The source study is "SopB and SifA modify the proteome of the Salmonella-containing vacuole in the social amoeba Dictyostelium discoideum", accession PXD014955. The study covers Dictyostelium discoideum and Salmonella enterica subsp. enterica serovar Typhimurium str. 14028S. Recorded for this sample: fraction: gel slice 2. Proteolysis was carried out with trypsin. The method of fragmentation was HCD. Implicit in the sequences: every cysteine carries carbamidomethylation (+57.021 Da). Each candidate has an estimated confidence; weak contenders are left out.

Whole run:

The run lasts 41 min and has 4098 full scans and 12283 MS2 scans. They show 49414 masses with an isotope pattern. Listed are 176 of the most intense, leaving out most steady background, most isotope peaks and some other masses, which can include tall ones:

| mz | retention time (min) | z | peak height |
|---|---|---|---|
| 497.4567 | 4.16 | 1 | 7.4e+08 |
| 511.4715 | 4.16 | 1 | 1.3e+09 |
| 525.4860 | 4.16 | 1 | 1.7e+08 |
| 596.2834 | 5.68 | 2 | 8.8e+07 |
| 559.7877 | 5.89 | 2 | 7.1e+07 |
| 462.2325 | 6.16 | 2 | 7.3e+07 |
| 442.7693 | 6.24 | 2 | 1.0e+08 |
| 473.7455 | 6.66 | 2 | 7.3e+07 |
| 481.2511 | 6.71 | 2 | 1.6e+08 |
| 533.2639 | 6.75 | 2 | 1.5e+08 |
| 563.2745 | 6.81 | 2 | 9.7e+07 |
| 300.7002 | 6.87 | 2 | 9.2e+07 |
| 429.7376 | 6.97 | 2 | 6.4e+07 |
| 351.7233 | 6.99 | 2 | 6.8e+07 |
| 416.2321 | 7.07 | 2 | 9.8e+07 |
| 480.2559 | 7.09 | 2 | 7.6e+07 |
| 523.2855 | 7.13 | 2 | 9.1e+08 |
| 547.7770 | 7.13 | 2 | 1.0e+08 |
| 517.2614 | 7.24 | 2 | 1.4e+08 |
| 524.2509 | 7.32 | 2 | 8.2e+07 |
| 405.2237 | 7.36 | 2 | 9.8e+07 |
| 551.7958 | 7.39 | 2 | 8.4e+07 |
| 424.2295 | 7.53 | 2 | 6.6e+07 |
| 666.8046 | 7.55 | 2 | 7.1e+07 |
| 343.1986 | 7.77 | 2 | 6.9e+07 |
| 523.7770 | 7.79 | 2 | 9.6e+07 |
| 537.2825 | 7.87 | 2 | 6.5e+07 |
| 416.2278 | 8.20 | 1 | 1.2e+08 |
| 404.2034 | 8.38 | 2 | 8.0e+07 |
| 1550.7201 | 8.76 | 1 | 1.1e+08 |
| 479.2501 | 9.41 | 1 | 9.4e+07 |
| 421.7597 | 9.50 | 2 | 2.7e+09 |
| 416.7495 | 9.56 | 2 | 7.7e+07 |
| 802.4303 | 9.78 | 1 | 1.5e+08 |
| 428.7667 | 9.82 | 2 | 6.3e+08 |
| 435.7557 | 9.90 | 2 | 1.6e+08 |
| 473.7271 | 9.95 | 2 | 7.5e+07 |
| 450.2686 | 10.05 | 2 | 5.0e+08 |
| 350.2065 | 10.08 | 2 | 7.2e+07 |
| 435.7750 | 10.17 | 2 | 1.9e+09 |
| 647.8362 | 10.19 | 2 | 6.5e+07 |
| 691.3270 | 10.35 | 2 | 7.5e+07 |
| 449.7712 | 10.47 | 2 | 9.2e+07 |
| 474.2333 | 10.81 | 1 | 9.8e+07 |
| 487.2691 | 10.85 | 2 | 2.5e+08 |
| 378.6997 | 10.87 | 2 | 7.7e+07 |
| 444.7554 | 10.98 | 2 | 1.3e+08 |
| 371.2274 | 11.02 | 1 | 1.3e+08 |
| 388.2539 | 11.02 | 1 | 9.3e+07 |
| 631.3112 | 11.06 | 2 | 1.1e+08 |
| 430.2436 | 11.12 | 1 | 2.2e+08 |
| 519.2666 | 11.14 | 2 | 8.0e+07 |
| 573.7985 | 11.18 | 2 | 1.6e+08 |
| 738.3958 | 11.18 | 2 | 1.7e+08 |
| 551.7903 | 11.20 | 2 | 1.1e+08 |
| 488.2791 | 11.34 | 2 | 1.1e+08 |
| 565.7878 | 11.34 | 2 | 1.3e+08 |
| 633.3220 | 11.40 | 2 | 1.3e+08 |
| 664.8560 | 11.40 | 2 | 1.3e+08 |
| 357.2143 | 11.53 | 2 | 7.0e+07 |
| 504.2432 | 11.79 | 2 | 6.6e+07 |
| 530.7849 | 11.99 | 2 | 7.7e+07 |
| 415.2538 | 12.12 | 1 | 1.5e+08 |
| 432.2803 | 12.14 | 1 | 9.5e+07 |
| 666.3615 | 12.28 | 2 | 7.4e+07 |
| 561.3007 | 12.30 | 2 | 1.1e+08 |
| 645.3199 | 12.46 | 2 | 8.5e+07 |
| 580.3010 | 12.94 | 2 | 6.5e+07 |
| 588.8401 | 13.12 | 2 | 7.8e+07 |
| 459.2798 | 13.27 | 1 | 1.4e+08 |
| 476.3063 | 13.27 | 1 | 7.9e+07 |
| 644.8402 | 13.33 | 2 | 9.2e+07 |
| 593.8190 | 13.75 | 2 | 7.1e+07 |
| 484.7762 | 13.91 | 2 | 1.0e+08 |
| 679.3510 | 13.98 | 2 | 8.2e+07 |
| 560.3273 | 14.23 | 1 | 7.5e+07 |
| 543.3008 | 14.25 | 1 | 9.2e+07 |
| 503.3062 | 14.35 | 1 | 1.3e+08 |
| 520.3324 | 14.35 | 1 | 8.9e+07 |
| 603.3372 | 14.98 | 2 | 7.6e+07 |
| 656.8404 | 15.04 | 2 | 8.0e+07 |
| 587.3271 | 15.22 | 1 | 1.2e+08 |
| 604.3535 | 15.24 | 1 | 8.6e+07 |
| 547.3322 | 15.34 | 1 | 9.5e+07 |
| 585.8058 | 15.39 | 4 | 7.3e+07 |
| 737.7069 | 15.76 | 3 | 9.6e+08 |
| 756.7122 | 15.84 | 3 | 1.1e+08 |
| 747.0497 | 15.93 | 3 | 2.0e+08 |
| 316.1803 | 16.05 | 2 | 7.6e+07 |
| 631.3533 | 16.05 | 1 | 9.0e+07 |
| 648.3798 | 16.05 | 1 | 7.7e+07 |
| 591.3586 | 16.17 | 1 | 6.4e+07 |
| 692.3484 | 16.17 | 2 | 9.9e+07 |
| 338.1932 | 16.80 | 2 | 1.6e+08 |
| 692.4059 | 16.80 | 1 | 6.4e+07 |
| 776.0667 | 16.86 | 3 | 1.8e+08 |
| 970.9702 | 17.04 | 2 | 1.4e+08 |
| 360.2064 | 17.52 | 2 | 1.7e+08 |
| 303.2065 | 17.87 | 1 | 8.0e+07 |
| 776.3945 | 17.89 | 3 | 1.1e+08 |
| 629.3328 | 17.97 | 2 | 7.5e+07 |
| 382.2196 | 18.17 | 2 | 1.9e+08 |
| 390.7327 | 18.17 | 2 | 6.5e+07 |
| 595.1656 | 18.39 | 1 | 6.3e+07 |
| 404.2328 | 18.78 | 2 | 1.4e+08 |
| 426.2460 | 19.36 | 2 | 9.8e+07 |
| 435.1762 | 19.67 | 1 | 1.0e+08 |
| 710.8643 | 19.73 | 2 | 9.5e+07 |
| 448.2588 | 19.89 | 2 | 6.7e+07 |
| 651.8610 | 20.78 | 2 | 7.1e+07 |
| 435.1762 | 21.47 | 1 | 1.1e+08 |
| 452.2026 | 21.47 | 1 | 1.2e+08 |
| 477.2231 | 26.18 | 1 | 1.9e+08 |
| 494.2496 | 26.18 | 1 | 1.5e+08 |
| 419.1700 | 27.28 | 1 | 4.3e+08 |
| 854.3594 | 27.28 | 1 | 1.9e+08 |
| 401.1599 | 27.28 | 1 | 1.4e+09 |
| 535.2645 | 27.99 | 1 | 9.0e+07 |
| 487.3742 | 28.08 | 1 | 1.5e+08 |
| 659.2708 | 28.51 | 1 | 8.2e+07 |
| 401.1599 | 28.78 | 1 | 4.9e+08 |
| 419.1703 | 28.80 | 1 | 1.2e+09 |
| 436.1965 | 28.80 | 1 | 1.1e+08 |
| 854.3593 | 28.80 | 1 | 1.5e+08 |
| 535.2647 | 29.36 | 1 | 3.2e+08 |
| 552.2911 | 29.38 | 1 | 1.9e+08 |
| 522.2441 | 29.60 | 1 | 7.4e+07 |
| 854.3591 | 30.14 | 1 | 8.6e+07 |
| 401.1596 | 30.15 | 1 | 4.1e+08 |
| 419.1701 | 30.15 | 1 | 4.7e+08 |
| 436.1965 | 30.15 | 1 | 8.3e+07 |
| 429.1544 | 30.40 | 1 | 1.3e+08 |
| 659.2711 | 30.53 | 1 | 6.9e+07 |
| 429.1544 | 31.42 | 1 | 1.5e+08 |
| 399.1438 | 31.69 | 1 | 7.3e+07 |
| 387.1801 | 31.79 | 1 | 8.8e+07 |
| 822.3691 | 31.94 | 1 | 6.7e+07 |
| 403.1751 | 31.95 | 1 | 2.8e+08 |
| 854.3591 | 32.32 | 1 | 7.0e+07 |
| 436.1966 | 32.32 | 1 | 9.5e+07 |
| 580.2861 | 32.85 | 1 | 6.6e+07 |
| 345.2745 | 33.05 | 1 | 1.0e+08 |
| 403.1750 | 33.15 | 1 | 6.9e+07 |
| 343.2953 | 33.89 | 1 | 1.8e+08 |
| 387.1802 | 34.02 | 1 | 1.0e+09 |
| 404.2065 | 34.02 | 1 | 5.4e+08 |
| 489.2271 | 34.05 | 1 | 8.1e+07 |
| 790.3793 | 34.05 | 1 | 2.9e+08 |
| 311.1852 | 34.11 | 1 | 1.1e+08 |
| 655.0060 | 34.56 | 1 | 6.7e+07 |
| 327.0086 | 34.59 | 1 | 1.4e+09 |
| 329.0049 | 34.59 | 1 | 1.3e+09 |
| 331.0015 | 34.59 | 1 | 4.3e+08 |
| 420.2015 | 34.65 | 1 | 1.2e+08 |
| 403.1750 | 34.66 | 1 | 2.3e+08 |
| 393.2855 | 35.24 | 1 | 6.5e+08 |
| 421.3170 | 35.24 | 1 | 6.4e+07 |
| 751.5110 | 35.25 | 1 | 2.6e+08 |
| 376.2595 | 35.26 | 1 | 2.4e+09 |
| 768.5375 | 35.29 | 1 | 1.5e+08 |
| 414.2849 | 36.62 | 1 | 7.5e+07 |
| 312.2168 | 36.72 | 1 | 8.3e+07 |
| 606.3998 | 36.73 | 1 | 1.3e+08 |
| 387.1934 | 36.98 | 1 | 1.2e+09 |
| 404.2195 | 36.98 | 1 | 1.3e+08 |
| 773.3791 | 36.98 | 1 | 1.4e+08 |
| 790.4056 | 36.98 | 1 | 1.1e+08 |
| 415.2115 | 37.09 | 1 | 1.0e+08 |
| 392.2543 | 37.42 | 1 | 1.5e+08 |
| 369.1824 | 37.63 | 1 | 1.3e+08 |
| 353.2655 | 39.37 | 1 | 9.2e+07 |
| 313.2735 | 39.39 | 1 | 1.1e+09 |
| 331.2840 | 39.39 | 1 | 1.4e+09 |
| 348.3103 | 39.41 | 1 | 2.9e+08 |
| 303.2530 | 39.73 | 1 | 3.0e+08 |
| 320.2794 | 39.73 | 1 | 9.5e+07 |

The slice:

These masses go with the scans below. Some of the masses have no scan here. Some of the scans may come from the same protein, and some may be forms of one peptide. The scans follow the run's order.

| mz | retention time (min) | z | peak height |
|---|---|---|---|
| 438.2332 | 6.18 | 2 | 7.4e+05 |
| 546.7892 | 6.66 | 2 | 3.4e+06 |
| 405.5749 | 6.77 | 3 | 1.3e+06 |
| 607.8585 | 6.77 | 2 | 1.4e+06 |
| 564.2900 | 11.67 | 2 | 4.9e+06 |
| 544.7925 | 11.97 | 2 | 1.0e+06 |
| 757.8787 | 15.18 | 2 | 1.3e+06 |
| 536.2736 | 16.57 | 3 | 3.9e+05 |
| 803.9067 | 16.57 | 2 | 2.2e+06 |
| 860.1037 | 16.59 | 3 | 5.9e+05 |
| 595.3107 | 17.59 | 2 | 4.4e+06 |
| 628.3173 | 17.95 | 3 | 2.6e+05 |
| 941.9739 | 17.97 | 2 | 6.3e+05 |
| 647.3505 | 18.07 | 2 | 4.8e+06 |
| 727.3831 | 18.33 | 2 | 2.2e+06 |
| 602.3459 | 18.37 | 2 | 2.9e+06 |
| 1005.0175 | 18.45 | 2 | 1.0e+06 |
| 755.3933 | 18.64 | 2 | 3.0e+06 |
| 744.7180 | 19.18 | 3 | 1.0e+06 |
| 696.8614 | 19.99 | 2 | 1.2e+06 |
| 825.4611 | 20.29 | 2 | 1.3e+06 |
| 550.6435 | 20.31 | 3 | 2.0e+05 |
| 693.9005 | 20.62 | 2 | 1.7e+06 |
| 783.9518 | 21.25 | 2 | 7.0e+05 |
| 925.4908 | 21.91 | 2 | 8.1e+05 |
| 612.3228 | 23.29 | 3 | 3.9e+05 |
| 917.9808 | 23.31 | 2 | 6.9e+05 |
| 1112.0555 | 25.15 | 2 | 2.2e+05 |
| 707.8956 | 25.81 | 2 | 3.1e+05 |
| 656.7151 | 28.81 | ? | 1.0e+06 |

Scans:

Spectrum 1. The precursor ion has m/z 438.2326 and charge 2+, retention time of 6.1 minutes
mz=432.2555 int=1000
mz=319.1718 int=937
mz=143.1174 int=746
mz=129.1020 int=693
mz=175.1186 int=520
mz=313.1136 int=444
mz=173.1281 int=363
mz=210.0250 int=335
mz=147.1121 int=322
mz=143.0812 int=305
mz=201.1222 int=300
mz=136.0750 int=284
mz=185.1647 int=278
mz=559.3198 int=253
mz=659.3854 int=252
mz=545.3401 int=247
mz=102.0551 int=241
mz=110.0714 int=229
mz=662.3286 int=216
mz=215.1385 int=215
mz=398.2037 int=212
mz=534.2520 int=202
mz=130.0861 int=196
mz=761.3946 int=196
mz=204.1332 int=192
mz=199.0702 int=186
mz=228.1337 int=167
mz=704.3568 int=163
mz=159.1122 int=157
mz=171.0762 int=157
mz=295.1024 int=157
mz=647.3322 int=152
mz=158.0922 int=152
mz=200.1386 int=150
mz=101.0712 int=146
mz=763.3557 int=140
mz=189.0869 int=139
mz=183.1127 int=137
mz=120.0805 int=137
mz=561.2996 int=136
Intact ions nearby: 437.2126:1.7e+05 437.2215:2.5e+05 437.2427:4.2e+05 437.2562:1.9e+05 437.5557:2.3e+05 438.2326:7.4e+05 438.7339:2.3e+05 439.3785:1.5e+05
Assignment: ESNIIGSR
Chance of being right: 99%
Source protein: Sacsin/Nov domain-containing protein (DDB_G0268848, Q55EK6)
Ions assigned:
y4: 432.2555
y3: 319.1718
y1: 175.1186
b3-H2O: 313.1136
y6: 659.3854
y5: 545.3401
a1: 102.0551
b2-H2O: 199.0702
y1-NH3: 158.0922
a2: 189.0869

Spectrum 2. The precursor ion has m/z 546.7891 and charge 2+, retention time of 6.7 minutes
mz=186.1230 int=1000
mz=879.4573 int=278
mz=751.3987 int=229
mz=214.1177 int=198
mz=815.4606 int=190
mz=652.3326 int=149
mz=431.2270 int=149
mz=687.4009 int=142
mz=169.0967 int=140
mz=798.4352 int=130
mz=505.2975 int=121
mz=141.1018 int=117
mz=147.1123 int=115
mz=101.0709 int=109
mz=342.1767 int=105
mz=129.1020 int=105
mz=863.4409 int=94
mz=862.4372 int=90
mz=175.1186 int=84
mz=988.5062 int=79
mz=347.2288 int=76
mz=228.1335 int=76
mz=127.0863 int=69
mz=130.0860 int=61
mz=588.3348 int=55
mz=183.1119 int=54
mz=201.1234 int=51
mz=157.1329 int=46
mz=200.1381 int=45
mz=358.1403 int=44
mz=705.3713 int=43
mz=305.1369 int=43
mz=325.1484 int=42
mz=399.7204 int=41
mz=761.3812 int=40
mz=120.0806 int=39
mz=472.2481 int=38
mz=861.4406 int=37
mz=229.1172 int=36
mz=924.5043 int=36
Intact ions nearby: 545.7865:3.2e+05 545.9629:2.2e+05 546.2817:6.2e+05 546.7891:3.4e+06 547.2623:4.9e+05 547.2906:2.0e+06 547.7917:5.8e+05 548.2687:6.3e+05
Assignment: NVQVM(+15.99)SASIK
Chance of being right: 99%
Source protein: Sacsin/Nov domain-containing protein (DDB_G0268848, Q55EK6)
Ions assigned:
a2: 186.1230
y8: 879.4573
y7: 751.3987
b2: 214.1177
y8-CH4SO: 815.4606
y6: 652.3326
y8-H2O²⁺: 431.2270
y7-CH4SO: 687.4009
y5: 505.2975
y1: 147.1123
Imm-Q: 101.0709
b3: 342.1767
y1-H2O: 129.1020
y8-NH3 isotope: 863.4409
y8-NH3: 862.4372
y3: 347.2288
int(VQ): 228.1335
y1-NH3: 130.0860
y6-CH4SO: 588.3348
int(SI-H2O): 183.1119
int(SI): 201.1234
int(VQ-CO): 200.1381
b3-NH3: 325.1484
y8-H2O: 861.4406

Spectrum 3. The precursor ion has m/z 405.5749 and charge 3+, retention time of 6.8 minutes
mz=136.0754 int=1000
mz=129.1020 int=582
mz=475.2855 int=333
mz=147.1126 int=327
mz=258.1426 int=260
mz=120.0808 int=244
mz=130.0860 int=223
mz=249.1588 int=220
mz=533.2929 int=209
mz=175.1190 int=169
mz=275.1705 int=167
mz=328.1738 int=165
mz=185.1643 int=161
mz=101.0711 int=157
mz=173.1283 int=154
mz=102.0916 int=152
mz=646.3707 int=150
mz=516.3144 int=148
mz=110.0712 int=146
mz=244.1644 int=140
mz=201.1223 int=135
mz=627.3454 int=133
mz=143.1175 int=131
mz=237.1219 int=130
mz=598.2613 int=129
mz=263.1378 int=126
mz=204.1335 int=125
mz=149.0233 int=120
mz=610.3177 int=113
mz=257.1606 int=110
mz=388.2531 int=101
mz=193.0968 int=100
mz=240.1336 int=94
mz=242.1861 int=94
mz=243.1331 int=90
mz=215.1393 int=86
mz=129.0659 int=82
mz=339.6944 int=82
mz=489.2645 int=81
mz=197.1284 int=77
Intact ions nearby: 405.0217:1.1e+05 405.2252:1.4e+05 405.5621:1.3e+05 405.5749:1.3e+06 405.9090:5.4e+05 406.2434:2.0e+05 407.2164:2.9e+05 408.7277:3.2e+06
Assignment: KLEQQISIQK
Chance of being right: 99%
Source protein: Sacsin/Nov domain-containing protein (DDB_G0268848, Q55EK6)
Ions assigned:
y1-H2O: 129.1020
y4: 475.2855
y1: 147.1126
y2-NH3: 258.1426
y1-NH3: 130.0860
y2: 275.1705
Imm-Q: 101.0711
b5: 627.3454
b5-NH3: 610.3177
y2-H2O: 257.1606
y3: 388.2531
b2: 242.1861

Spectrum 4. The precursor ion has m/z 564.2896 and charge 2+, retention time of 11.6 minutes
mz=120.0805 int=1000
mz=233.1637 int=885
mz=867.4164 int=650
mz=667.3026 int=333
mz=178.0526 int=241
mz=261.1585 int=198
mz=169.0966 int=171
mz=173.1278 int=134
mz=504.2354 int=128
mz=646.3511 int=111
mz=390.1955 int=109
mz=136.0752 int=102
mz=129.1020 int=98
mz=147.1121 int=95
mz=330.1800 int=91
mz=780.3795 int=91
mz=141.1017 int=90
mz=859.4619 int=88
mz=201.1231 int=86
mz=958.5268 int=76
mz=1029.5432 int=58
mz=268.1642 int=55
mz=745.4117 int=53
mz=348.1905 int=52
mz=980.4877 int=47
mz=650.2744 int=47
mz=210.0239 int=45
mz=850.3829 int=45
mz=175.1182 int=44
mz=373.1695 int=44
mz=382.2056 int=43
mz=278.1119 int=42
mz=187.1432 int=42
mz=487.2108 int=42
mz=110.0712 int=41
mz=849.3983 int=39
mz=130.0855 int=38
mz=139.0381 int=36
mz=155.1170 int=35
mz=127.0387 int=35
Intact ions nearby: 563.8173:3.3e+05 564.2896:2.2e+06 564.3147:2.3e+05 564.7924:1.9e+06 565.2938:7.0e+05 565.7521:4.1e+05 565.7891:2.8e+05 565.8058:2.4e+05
Assignment: FLSIYNNEK
Chance of being right: 99%
Source protein: Sacsin/Nov domain-containing protein (DDB_G0268848, Q55EK6)
Ions assigned:
Imm-F: 120.0805
a2: 233.1637
y7: 867.4164
y5: 667.3026
b2: 261.1585
int(LS-CO): 173.1278
y4: 504.2354
y3: 390.1955
Imm-Y: 136.0752
y1-H2O: 129.1020
y1: 147.1121
b3-H2O: 330.1800
y6: 780.3795
int(LS): 201.1231
b3: 348.1905
y8: 980.4877
y5-NH3: 650.2744
y7-NH3: 850.3829
y3-NH3: 373.1695
int(YN): 278.1119
y4-NH3: 487.2108
y7-H2O: 849.3983
y1-NH3: 130.0855

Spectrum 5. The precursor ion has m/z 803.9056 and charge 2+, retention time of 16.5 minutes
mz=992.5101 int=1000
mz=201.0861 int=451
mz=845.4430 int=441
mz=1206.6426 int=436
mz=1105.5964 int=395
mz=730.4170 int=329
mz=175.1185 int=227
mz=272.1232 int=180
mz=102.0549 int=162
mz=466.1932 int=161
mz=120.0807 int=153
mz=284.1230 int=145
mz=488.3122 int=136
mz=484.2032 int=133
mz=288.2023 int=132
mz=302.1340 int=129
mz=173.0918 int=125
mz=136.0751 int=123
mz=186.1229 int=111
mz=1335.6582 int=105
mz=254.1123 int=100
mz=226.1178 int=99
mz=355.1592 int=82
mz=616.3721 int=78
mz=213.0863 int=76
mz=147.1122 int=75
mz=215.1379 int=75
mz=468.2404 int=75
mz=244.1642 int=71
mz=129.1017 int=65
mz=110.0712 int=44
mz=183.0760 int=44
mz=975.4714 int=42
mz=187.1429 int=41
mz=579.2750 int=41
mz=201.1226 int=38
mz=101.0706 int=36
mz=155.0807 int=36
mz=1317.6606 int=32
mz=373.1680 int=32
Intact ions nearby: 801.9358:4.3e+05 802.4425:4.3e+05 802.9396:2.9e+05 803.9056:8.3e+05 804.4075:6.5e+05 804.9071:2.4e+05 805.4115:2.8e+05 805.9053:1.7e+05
Assignment: EAAETLFDNQSLIR
Chance of being right: 99%
Source protein: Sacsin/Nov domain-containing protein (DDB_G0268848, Q55EK6)
Ions assigned:
y8: 992.5101
b2: 201.0861
y7: 845.4430
y10: 1206.6426
y9: 1105.5964
y6: 730.4170
y1: 175.1185
b3: 272.1232
a1: 102.0549
Imm-F: 120.0807
int(AET-H2O): 284.1230
y4: 488.3122
b5-H2O: 484.2032
y2: 288.2023
int(AET): 302.1340
a2: 173.0918
b3-H2O: 254.1123
y5: 616.3721
int(TL): 215.1379
b2-H2O: 183.0760
int(TL-CO): 187.1429
int(SL): 201.1226
Imm-Q: 101.0706
int(AAET): 373.1680

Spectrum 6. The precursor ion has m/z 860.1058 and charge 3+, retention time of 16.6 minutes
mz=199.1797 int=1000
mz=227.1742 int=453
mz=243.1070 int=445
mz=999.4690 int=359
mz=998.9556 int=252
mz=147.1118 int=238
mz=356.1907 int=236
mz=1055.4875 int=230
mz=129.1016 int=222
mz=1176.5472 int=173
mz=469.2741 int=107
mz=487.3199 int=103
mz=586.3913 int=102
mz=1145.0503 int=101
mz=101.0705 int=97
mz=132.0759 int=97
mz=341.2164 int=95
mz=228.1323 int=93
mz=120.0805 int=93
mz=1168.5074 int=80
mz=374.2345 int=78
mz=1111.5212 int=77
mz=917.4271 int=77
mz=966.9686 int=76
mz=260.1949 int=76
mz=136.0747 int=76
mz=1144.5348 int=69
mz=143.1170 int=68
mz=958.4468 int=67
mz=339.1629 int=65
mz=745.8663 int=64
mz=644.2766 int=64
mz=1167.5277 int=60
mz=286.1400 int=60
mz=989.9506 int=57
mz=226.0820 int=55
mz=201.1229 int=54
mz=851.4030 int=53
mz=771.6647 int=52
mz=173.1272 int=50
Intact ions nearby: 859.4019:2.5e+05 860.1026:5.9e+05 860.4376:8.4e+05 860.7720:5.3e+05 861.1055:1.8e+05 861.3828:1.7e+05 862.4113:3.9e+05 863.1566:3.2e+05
Assignment: IINQLYNQTHFEM(+15.99)TQDVLNLK
Chance of being right: 99%
Source protein: Sacsin/Nov domain-containing protein (DDB_G0268848, Q55EK6)
Ions assigned:
a2: 199.1797
b2: 227.1742
int(NQ): 243.1070
y16²⁺: 998.9556
y1: 147.1118
int(INQ): 356.1907
y1-H2O: 129.1016
y19²⁺: 1176.5472
b4: 469.2741
y4: 487.3199
y5: 586.3913
Imm-Q: 101.0705
b3: 341.2164
int(IN): 228.1323
Imm-F: 120.0805
y3: 374.2345
y15²⁺: 917.4271
y16-CH4SO²⁺: 966.9686
y2: 260.1949
Imm-Y: 136.0747
y12²⁺: 745.8663
y16-H2O²⁺: 989.9506
y14-H2O²⁺: 851.4030

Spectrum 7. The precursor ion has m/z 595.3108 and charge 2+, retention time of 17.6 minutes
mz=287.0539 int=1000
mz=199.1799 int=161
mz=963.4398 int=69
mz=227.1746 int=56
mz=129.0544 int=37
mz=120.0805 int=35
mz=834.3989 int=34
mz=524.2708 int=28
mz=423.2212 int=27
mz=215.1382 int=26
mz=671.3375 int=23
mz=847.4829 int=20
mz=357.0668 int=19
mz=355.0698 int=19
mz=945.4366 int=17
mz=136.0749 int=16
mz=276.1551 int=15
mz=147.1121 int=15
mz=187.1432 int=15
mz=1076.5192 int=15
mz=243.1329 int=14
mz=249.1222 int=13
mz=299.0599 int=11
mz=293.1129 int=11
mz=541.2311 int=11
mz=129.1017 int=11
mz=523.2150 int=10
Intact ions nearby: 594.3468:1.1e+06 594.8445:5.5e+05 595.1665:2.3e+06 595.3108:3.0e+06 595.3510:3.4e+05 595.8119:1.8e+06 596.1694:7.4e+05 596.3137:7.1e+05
Assignment: LLEYFTFEK
Chance of being right: 99%
Source protein: Sacsin/Nov domain-containing protein (DDB_G0268848, Q55EK6)
Ions assigned:
a2: 199.1799
y7: 963.4398
b2: 227.1746
Imm-F: 120.0805
y6: 834.3989
y4: 524.2708
y3: 423.2212
y5: 671.3375
y7-H2O: 945.4366
Imm-Y: 136.0749
y2: 276.1551
y1: 147.1121
y8: 1076.5192
y1-H2O: 129.1017

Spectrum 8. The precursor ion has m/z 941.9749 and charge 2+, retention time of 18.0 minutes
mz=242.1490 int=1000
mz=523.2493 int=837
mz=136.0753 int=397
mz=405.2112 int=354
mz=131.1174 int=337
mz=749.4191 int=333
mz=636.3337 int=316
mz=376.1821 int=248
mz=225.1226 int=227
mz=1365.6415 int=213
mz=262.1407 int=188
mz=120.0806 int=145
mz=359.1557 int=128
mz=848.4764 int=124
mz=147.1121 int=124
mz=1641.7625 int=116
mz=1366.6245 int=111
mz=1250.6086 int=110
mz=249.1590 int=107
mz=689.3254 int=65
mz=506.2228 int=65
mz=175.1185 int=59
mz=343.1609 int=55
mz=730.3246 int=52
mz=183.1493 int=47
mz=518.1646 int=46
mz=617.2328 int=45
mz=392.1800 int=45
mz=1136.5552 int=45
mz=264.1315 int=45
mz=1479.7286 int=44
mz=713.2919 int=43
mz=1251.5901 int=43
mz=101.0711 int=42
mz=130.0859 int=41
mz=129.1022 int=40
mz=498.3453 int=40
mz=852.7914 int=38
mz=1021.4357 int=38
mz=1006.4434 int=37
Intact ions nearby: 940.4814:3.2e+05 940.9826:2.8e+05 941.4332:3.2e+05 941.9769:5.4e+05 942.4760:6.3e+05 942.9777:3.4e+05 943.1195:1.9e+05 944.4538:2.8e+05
Assignment: IQYLDNCQVLIFNDK
Chance of being right: 99%
Source protein: Sacsin/Nov domain-containing protein (DDB_G0268848, Q55EK6)
Ions assigned:
b2: 242.1490
y4: 523.2493
Imm-Y: 136.0753
b3: 405.2112
y6: 749.4191
y5: 636.3337
y3: 376.1821
b2-NH3: 225.1226
y11: 1365.6415
y2: 262.1407
Imm-F: 120.0806
y3-NH3: 359.1557
y7: 848.4764
y1: 147.1121
y10: 1250.6086
y4-NH3: 506.2228
int(LDN): 343.1609
int(DNCQ): 518.1646
int(YLD): 392.1800
Imm-Q: 101.0711
y1-NH3: 130.0859
y1-H2O: 129.1022

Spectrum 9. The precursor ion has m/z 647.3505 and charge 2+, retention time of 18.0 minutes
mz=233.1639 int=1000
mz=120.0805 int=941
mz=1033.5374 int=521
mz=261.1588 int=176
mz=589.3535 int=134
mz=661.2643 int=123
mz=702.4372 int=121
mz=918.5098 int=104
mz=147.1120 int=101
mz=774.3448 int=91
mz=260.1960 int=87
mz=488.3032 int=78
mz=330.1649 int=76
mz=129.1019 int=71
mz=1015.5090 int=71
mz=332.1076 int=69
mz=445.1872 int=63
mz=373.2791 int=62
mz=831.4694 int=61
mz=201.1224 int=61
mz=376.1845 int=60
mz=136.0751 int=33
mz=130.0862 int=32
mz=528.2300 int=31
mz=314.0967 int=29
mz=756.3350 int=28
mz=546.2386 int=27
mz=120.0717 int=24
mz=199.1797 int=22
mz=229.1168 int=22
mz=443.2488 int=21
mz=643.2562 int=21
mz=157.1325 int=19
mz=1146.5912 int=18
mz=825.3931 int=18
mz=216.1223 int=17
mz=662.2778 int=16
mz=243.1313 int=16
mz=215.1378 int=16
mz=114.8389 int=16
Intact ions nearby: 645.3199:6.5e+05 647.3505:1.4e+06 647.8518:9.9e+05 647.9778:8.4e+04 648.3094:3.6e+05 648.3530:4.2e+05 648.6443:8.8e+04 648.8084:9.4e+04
Assignment: FIDSELTDIIK
Chance of being right: 99%
Source protein: Sacsin/Nov domain-containing protein (DDB_G0268848, Q55EK6)
Ions assigned:
a2: 233.1639
Imm-F: 120.0805
y9: 1033.5374
b2: 261.1588
y5: 589.3535
y6: 702.4372
y8: 918.5098
y1: 147.1120
y2: 260.1960
y4: 488.3032
int(SEL): 330.1649
y1-H2O: 129.1019
int(DSE): 332.1076
int(IDSE): 445.1872
y3: 373.2791
int(ID-CO): 201.1224
b3: 376.1845
y1-NH3: 130.0862
int(DSE-H2O): 314.0967
int(ID): 229.1168
int(LTDI): 443.2488
int(EL): 243.1313
int(LT): 215.1378

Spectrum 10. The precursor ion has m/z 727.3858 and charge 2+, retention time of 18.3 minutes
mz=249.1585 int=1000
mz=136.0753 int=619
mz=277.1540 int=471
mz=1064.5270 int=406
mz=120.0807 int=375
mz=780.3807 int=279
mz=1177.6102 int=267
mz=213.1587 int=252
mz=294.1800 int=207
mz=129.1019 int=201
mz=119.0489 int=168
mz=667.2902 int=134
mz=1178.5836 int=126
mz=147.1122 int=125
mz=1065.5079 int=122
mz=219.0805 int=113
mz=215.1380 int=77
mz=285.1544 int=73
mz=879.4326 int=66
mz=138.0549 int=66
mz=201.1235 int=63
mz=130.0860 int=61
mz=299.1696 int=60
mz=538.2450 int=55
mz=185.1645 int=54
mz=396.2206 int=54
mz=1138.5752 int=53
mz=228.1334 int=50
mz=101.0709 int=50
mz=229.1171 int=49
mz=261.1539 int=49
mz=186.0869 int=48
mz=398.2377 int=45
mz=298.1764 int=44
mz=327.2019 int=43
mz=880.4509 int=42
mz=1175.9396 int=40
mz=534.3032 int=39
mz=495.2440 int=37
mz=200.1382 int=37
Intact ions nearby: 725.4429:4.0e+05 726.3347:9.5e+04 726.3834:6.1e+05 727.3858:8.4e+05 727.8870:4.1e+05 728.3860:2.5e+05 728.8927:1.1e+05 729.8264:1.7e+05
Assignment: YIIGQVIEEDFK
Chance of being right: 90%
Source protein: Sacsin/Nov domain-containing protein (DDB_G0268848, Q55EK6)
Ions assigned:
a2: 249.1585
Imm-Y: 136.0753
b2: 277.1540
y9: 1064.5270
Imm-F: 120.0807
y6: 780.3807
y10: 1177.6102
int(VI): 213.1587
y2: 294.1800
y1-H2O: 129.1019
y5: 667.2902
y1: 147.1122
int(GQV): 285.1544
y7: 879.4326
y1-NH3: 130.0860
int(IGQ): 299.1696
y4: 538.2450
int(VI-CO): 185.1645
int(QV): 228.1334
Imm-Q: 101.0709
int(GQ): 186.0869
int(IGQV): 398.2377
y8-H2O²⁺: 495.2440
int(QV-CO): 200.1382

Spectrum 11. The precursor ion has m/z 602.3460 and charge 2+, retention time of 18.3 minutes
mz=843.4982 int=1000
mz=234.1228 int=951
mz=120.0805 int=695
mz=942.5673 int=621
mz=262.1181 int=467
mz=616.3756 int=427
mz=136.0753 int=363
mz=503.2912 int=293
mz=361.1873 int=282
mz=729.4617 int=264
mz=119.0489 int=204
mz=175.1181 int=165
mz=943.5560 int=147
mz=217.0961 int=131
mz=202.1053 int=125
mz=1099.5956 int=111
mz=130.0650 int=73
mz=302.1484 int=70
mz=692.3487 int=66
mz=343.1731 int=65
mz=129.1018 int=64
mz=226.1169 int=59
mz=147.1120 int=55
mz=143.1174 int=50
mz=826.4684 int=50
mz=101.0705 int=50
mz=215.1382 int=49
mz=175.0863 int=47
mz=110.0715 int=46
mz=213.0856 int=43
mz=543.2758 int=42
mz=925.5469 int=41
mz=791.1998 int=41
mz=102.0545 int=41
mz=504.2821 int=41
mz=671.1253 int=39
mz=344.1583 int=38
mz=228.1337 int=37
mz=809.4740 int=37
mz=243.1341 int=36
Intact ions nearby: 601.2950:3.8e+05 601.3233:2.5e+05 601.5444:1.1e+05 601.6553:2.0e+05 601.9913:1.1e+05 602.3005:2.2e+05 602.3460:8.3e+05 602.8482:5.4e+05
Assignment: NFVNLLTNIR
Chance of being right: 99%
Source protein: Sacsin/Nov domain-containing protein (DDB_G0268848, Q55EK6)
Ions assigned:
y7: 843.4982
a2: 234.1228
Imm-F: 120.0805
y8: 942.5673
b2: 262.1181
y5: 616.3756
y4: 503.2912
b3: 361.1873
y6: 729.4617
y1: 175.1181
b3-H2O: 343.1731
y7-NH3: 826.4684
int(LT): 215.1382
y8-NH3: 925.5469
b3-NH3: 344.1583
int(NL): 228.1337

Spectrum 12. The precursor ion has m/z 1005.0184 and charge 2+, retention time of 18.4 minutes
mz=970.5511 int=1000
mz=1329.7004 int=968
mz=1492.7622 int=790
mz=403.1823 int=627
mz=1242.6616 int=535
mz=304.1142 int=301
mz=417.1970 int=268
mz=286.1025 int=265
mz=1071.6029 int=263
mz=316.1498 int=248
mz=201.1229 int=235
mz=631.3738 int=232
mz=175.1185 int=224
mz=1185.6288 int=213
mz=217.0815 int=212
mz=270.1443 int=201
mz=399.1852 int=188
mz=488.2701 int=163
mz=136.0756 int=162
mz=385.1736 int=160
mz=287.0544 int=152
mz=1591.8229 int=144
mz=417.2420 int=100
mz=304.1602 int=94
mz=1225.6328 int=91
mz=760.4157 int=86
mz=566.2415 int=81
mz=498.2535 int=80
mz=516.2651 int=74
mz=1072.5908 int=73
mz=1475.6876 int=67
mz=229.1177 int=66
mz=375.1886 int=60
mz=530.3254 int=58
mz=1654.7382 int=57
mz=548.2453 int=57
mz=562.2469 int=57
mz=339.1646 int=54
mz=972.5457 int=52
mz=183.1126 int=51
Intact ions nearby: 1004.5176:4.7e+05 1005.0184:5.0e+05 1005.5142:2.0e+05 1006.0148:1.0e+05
Assignment: ISSEVYSGNTPLETLIER with an M+1 precursor
Chance of being right: 99%
Source protein: Sacsin/Nov domain-containing protein (DDB_G0268848, Q55EK6)
Ions assigned:
y8: 970.5511
y12: 1329.7004
y13: 1492.7622
int(SSEV): 403.1823
y11: 1242.6616
int(SSE): 304.1142
b4: 417.1970
int(SSE-H2O): 286.1025
y9: 1071.6029
int(SEV): 316.1498
b2: 201.1229
y5: 631.3738
y1: 175.1185
y10: 1185.6288
int(SE): 217.0815
b3-H2O: 270.1443
b4-H2O: 399.1852
a5: 488.2701
Imm-Y: 136.0756
y14: 1591.8229
y3: 417.2420
y2: 304.1602
y11-NH3: 1225.6328
y6: 760.4157
b5-H2O: 498.2535
b5: 516.2651
int(EV): 229.1177
y4: 530.3254
b2-H2O: 183.1126

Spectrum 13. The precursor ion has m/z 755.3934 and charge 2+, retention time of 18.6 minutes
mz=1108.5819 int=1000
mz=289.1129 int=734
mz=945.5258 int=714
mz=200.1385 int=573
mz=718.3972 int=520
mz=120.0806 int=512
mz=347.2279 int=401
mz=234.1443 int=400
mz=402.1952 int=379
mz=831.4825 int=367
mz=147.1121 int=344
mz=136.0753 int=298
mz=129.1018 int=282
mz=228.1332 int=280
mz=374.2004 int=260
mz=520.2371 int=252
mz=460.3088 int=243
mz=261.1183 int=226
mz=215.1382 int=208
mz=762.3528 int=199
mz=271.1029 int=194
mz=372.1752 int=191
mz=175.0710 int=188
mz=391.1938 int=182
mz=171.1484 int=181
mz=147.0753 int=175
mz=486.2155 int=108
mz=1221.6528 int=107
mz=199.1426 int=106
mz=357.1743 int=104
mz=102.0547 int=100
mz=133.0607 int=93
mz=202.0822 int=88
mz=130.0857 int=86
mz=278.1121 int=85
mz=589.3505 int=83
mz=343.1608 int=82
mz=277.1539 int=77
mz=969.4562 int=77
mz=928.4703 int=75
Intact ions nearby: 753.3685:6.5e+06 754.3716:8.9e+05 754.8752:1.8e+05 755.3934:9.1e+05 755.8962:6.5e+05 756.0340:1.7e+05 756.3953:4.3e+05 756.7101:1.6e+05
Assignment: SSNLYNIEEILSK
Chance of being right: 99%
Source protein: Sacsin/Nov domain-containing protein (DDB_G0268848, Q55EK6)
Ions assigned:
y9: 1108.5819
b3: 289.1129
y8: 945.5258
int(NL-CO): 200.1385
y6: 718.3972
y3: 347.2279
y2: 234.1443
b4: 402.1952
y7: 831.4825
y1: 147.1121
Imm-Y: 136.0753
y1-H2O: 129.1018
int(NL): 228.1332
a4: 374.2004
int(YNIE): 520.2371
y4: 460.3088
a3: 261.1183
b3-H2O: 271.1029
int(IEE): 372.1752
b2: 175.0710
int(NLY): 391.1938
a2: 147.0753
int(NIEE): 486.2155
y10: 1221.6528
int(NIE): 357.1743
Imm-E: 102.0547
int(SN): 202.0822
y1-NH3: 130.0857
int(YN): 278.1121
y5: 589.3505
int(LY): 277.1539

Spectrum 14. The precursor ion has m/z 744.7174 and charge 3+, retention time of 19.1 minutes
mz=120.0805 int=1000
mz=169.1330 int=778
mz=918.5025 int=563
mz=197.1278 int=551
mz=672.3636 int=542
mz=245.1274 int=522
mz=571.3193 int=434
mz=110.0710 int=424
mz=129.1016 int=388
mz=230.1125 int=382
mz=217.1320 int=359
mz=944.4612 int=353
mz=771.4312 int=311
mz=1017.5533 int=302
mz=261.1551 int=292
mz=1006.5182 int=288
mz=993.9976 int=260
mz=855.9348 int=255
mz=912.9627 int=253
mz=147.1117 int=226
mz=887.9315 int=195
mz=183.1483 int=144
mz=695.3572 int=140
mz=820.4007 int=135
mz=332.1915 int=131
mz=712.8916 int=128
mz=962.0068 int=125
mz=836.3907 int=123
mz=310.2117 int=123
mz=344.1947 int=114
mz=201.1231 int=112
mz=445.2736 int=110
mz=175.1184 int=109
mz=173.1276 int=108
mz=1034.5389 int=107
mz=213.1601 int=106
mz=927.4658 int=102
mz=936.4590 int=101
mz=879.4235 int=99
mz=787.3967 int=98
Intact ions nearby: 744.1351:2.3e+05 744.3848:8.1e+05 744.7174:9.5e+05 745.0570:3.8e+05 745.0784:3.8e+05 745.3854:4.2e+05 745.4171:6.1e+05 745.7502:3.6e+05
Assignment: FPVLSDSLSNHSILEM(+15.99)LANK with an M+1 precursor
Chance of being right: 90%
Source protein: Sacsin/Nov domain-containing protein (DDB_G0268848, Q55EK6)
Ions assigned:
Imm-F: 120.0805
b2: 245.1274
Imm-H: 110.0710
y1-H2O: 129.1016
a2: 217.1320
y17²⁺: 944.4612
y2: 261.1551
y18²⁺: 993.9976
y16-CH4SO²⁺: 855.9348
y1: 147.1117
y16²⁺: 887.9315
y19³⁺: 695.3572
b15²⁺: 820.4007
y3: 332.1915
y18-CH4SO²⁺: 962.0068
int(PVL): 310.2117
b3: 344.1947
y4: 445.2736
y9: 1034.5389
y16-NH3²⁺: 879.4235

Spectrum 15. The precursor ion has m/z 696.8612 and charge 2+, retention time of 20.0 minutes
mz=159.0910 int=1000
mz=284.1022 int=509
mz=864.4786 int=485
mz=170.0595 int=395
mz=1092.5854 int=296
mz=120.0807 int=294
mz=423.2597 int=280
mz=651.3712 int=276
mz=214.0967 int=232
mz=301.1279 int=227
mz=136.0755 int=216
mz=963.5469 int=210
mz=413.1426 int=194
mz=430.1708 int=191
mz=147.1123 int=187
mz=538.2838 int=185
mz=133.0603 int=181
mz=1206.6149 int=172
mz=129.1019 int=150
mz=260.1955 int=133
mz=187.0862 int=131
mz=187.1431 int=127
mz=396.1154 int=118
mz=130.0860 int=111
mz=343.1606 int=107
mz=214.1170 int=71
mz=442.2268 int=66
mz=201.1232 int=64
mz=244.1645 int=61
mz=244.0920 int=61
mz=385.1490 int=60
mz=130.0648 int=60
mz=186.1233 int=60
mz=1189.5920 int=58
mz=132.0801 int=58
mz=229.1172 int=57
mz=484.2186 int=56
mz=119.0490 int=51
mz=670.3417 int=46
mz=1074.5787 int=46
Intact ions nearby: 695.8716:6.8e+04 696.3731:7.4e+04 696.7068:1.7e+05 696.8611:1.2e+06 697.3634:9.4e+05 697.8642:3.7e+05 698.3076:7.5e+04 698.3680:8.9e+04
Assignment: WNEVNVLDYLK
Chance of being right: 99%
Source protein: Sacsin/Nov domain-containing protein (DDB_G0268848, Q55EK6)
Ions assigned:
Imm-W: 159.0910
b2-NH3: 284.1022
y7: 864.4786
y9: 1092.5854
y3: 423.2597
y5: 651.3712
b2: 301.1279
Imm-Y: 136.0755
y8: 963.5469
b3-NH3: 413.1426
b3: 430.1708
y1: 147.1123
y4: 538.2838
y1-H2O: 129.1019
y2: 260.1955
y1-NH3: 130.0860
int(NEV): 343.1606
int(VN): 214.1170
int(EVNV): 442.2268
int(EV-CO): 201.1232
int(NE): 244.0920
int(VN-CO): 186.1233
y10-NH3: 1189.5920
int(EV): 229.1172
y9-H2O: 1074.5787

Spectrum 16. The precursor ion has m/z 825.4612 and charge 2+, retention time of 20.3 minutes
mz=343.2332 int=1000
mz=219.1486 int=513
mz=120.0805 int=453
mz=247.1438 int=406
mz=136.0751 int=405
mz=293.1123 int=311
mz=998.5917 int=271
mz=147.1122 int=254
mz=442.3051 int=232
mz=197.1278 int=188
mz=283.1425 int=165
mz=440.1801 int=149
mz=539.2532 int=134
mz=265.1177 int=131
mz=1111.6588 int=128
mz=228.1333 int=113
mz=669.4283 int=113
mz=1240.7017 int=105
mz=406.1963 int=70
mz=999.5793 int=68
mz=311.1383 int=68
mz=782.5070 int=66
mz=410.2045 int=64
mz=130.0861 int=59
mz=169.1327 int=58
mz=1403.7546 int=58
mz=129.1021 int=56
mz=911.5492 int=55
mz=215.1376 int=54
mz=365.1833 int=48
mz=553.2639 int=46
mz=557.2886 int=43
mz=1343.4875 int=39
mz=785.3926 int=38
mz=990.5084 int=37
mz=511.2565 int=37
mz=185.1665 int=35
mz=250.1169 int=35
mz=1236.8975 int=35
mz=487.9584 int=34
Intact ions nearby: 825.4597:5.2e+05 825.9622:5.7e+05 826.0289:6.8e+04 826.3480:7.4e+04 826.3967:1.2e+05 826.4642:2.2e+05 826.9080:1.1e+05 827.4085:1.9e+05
Assignment: VFYELSELNIVPVK
Chance of being right: 99%
Source protein: Sacsin/Nov domain-containing protein (DDB_G0268848, Q55EK6)
Ions assigned:
y3: 343.2332
a2: 219.1486
Imm-F: 120.0805
b2: 247.1438
Imm-Y: 136.0751
int(YE): 293.1123
y9: 998.5917
y1: 147.1122
y4: 442.3051
int(VP): 197.1278
int(FY-CO): 283.1425
int(FYE): 440.1801
b4: 539.2532
int(YE-CO): 265.1177
y10: 1111.6588
int(LN): 228.1333
y6: 669.4283
y11: 1240.7017
int(YEL): 406.1963
int(FY): 311.1383
y7: 782.5070
b3: 410.2045
y1-NH3: 130.0861
int(VP-CO): 169.1327
y12: 1403.7546
y1-H2O: 129.1021
y8: 911.5492
int(FYEL): 553.2639
a4: 511.2565

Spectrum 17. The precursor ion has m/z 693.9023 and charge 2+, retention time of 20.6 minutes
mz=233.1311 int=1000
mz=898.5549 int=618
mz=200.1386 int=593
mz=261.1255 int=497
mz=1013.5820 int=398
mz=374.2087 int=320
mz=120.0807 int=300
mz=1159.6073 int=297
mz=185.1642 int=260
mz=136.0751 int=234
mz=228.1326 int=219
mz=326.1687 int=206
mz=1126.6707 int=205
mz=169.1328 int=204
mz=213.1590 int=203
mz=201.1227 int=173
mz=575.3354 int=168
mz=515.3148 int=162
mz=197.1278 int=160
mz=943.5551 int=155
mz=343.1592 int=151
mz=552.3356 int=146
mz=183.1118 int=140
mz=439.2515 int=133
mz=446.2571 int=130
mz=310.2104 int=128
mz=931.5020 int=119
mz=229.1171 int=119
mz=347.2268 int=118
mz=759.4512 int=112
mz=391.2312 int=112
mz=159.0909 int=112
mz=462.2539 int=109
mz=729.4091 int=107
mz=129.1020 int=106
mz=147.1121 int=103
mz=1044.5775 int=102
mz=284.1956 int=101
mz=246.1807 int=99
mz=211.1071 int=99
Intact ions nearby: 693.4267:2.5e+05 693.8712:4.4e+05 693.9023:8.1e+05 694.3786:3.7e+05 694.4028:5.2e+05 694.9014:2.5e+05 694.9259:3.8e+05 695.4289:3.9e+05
Assignment: M(+15.99)LLDPLILDSLK
Chance of being right: 50%
Not ruled out: M(+15.99)LIDPLILDSLK (confidence 50%)
The sequence fits with Ile and with Leu.
Source protein: Sacsin/Nov domain-containing protein (DDB_G0268848, Q55EK6)
Ions assigned under the best match:
a2: 233.1311
y8: 898.5549
b2: 261.1255
y9: 1013.5820
b3: 374.2087
int(LDP): 326.1687
y10: 1126.6707
int(SL): 201.1227
y5: 575.3354
b2-CH4SO: 197.1278
int(PLILD): 552.3356
int(SL-H2O): 183.1118
int(LLDP): 439.2515
b3-CH4SO: 310.2104
int(LD): 229.1171
y3: 347.2268
y4: 462.2539
y1-H2O: 129.1020
y1: 147.1121

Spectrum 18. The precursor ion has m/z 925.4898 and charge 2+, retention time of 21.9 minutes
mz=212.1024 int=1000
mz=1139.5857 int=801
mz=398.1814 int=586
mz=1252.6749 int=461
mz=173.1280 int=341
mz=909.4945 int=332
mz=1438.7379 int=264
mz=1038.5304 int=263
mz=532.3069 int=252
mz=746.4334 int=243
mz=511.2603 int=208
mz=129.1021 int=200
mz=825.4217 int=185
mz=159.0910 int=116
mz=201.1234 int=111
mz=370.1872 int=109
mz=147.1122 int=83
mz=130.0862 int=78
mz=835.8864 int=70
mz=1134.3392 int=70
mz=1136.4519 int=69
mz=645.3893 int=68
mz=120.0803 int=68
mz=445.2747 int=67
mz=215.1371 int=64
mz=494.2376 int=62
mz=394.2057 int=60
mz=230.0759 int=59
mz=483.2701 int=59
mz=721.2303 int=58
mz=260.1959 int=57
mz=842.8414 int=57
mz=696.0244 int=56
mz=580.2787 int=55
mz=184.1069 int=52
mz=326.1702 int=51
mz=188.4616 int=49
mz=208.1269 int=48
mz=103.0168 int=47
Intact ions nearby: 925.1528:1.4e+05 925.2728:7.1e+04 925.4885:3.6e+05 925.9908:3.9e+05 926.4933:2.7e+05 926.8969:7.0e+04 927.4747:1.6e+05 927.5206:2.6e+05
Assignment: SLPNWLTEYTISNALK
Chance of being right: 99%
Source protein: Sacsin/Nov domain-containing protein (DDB_G0268848, Q55EK6)
Ions assigned:
int(PN): 212.1024
y10: 1139.5857
int(PNW): 398.1814
y11: 1252.6749
a2: 173.1280
y8: 909.4945
y12: 1438.7379
y9: 1038.5304
y5: 532.3069
y7: 746.4334
y9-NH3²⁺: 511.2603
y1-H2O: 129.1021
y14²⁺: 825.4217
Imm-W: 159.0910
b2: 201.1234
y1: 147.1122
y1-NH3: 130.0862
y6: 645.3893
y4: 445.2747
int(LT): 215.1371
b4-H2O: 394.2057
y2: 260.1959
b5-H2O: 580.2787
int(PN-CO): 184.1069

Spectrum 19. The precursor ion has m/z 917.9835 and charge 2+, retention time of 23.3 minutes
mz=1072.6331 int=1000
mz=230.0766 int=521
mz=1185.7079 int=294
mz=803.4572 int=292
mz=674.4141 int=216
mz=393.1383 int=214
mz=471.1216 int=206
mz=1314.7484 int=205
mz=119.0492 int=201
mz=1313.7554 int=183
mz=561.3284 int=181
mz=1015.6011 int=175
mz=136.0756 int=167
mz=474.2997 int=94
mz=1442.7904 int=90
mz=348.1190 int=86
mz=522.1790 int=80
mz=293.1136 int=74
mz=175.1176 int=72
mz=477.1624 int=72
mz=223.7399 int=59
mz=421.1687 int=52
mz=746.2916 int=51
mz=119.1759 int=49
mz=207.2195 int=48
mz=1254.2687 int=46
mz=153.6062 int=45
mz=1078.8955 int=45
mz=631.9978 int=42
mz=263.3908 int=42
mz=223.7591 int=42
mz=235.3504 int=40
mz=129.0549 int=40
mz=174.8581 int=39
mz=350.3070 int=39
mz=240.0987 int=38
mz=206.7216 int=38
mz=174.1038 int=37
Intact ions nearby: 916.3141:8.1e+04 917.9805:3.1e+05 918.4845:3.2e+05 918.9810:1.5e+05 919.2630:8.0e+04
Assignment: DNYEQLGVLELSSVLR
Chance of being right: 99%
Source protein: Sacsin/Nov domain-containing protein (DDB_G0268848, Q55EK6)
Ions assigned:
y10: 1072.6331
b2: 230.0766
y11: 1185.7079
y7: 803.4572
y6: 674.4141
b3: 393.1383
y12 isotope: 1314.7484
y12: 1313.7554
y5: 561.3284
y9: 1015.6011
Imm-Y: 136.0756
y4: 474.2997
y13: 1442.7904
b4: 522.1790
y1: 175.1176
int(YEQ): 421.1687
b6-NH3: 746.2916

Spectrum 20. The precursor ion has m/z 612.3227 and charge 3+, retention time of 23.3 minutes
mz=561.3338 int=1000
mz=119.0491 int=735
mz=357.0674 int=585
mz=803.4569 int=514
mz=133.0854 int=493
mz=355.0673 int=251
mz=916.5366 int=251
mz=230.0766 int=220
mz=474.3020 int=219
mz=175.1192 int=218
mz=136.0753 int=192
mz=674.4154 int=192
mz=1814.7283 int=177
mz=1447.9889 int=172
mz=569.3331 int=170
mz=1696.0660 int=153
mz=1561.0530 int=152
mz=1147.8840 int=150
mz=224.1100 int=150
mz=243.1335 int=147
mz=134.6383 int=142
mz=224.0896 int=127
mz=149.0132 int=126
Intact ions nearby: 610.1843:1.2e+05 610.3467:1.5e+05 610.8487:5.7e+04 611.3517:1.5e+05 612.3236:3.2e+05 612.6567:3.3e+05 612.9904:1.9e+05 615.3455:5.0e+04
The same neutral mass as scan 19, at another charge and at about the same time. Recurring here: that scan's b2, y1, y4, y5, y6 and y7.
Assignment: DNYEQLGVLELSSVLR
Chance of being right: 90%
Source protein: Sacsin/Nov domain-containing protein (DDB_G0268848, Q55EK6)
Ions assigned:
y5: 561.3338
y7: 803.4569
y8: 916.5366
b2: 230.0766
y4: 474.3020
y1: 175.1192
Imm-Y: 136.0753
y6: 674.4154
int(LE): 243.1335

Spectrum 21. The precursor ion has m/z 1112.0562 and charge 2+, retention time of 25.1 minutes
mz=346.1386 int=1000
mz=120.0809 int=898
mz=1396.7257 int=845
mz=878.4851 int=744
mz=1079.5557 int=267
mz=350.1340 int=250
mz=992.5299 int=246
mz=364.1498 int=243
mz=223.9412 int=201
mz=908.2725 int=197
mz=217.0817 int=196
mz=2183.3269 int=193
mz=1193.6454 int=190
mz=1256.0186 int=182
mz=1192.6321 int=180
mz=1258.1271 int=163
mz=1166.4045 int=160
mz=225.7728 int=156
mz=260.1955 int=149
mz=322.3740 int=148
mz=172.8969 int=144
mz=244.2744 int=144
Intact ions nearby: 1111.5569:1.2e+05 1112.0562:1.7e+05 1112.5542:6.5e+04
Assignment: DTFYADLGFLSNPYSASILK with an M+1 precursor
Chance of being right: 90%
Source protein: Sacsin/Nov domain-containing protein (DDB_G0268848, Q55EK6)
Ions assigned:
b3-H2O: 346.1386
Imm-F: 120.0809
y13: 1396.7257
y8: 878.4851
y10: 1079.5557
y9: 992.5299
b3: 364.1498
b2: 217.0817
y11 isotope: 1193.6454
y11: 1192.6321
y2: 260.1955

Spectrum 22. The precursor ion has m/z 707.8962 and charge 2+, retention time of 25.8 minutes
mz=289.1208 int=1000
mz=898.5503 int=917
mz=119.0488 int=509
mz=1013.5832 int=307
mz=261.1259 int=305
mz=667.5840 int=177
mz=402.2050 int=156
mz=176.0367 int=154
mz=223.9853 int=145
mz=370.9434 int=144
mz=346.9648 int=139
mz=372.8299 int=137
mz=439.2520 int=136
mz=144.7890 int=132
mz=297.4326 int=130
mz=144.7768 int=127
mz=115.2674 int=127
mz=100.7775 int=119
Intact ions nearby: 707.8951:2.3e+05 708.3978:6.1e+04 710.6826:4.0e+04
Assignment: (+27.99)-M(+15.99)LIDPLILDSLK
Chance of being right: 30%
Not ruled out: (+27.99)-M(+15.99)LLDPLILDSLK (confidence 5%); none of these (confidence 65%)
The sequence fits with Ile and with Leu.
Source protein: Sacsin/Nov domain-containing protein (DDB_G0268848, Q55EK6), if the peptide is right
Ions assigned under the best match:
b2: 289.1208
y8: 898.5503
y9: 1013.5832
a2: 261.1259
b3: 402.2050
b1: 176.0367
int(LIDP): 439.2520

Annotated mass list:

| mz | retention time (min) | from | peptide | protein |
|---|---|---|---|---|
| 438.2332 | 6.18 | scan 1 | ESNIIGSR | Sacsin/Nov domain-containing protein (Q55EK6) |
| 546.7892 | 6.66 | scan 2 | NVQVM(+15.99)SASIK | Sacsin/Nov domain-containing protein (Q55EK6) |
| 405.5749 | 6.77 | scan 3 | KLEQQISIQK | Sacsin/Nov domain-containing protein (Q55EK6) |
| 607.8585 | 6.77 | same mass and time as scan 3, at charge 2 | KLEQQISIQK | Sacsin/Nov domain-containing protein (Q55EK6) |
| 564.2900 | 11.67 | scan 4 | FLSIYNNEK | Sacsin/Nov domain-containing protein (Q55EK6) |
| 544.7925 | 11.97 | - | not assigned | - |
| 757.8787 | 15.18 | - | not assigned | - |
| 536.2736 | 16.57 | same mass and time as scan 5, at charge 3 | EAAETLFDNQSLIR | Sacsin/Nov domain-containing protein (Q55EK6) |
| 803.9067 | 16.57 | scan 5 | EAAETLFDNQSLIR | Sacsin/Nov domain-containing protein (Q55EK6) |
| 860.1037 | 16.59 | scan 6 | IINQLYNQTHFEM(+15.99)TQDVLNLK | Sacsin/Nov domain-containing protein (Q55EK6) |
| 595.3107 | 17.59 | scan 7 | LLEYFTFEK | Sacsin/Nov domain-containing protein (Q55EK6) |
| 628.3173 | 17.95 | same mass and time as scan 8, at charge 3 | IQYLDNCQVLIFNDK | Sacsin/Nov domain-containing protein (Q55EK6) |
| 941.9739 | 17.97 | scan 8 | IQYLDNCQVLIFNDK | Sacsin/Nov domain-containing protein (Q55EK6) |
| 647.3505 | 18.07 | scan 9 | FIDSELTDIIK | Sacsin/Nov domain-containing protein (Q55EK6) |
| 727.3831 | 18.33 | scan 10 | YIIGQVIEEDFK | Sacsin/Nov domain-containing protein (Q55EK6) |
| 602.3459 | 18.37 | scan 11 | NFVNLLTNIR | Sacsin/Nov domain-containing protein (Q55EK6) |
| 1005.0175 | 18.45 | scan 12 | ISSEVYSGNTPLETLIER with an M+1 precursor | Sacsin/Nov domain-containing protein (Q55EK6) |
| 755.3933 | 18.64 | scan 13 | SSNLYNIEEILSK | Sacsin/Nov domain-containing protein (Q55EK6) |
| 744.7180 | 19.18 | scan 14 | FPVLSDSLSNHSILEM(+15.99)LANK with an M+1 precursor | Sacsin/Nov domain-containing protein (Q55EK6) |
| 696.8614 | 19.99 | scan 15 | WNEVNVLDYLK | Sacsin/Nov domain-containing protein (Q55EK6) |
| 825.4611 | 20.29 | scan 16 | VFYELSELNIVPVK | Sacsin/Nov domain-containing protein (Q55EK6) |
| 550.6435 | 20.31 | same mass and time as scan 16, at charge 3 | VFYELSELNIVPVK | Sacsin/Nov domain-containing protein (Q55EK6) |
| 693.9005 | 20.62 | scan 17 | M(+15.99)LLDPLILDSLK (I or L uncertain) | Sacsin/Nov domain-containing protein (Q55EK6) |
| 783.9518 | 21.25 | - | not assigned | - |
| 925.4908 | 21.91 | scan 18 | SLPNWLTEYTISNALK | Sacsin/Nov domain-containing protein (Q55EK6) |
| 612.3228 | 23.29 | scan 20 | DNYEQLGVLELSSVLR | Sacsin/Nov domain-containing protein (Q55EK6) |
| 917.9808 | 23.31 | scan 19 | DNYEQLGVLELSSVLR | Sacsin/Nov domain-containing protein (Q55EK6) |
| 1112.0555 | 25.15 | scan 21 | DTFYADLGFLSNPYSASILK with an M+1 precursor | Sacsin/Nov domain-containing protein (Q55EK6) |
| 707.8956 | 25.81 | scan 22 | (+27.99)-M(+15.99)LIDPLILDSLK (only a guess) | Sacsin/Nov domain-containing protein (Q55EK6), if the peptide is right |
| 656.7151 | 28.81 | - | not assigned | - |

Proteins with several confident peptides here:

- Scans 1, 2, 3, 4, 5, 6, 7, 8, 9, 10, 11, 12, 13, 14, 15, 16, 17, 18, 19, 20 and 21: 20 peptides of Sacsin/Nov domain-containing protein (DDB_G0268848, Q55EK6). These scans cover residues 1379-1388, 1497-1507, 1537-1546, 1586-1597, 1610-1618, 1678-1690, 1750-1769, 1796-1815, 1837-1852, 1876-1890, 1901-1944, 1980-1988, 2078-2095, 2108-2129, 2178-2187, 2372-2387 and 2556-2569 of its 2660 residues. Scan 22 may belong here too.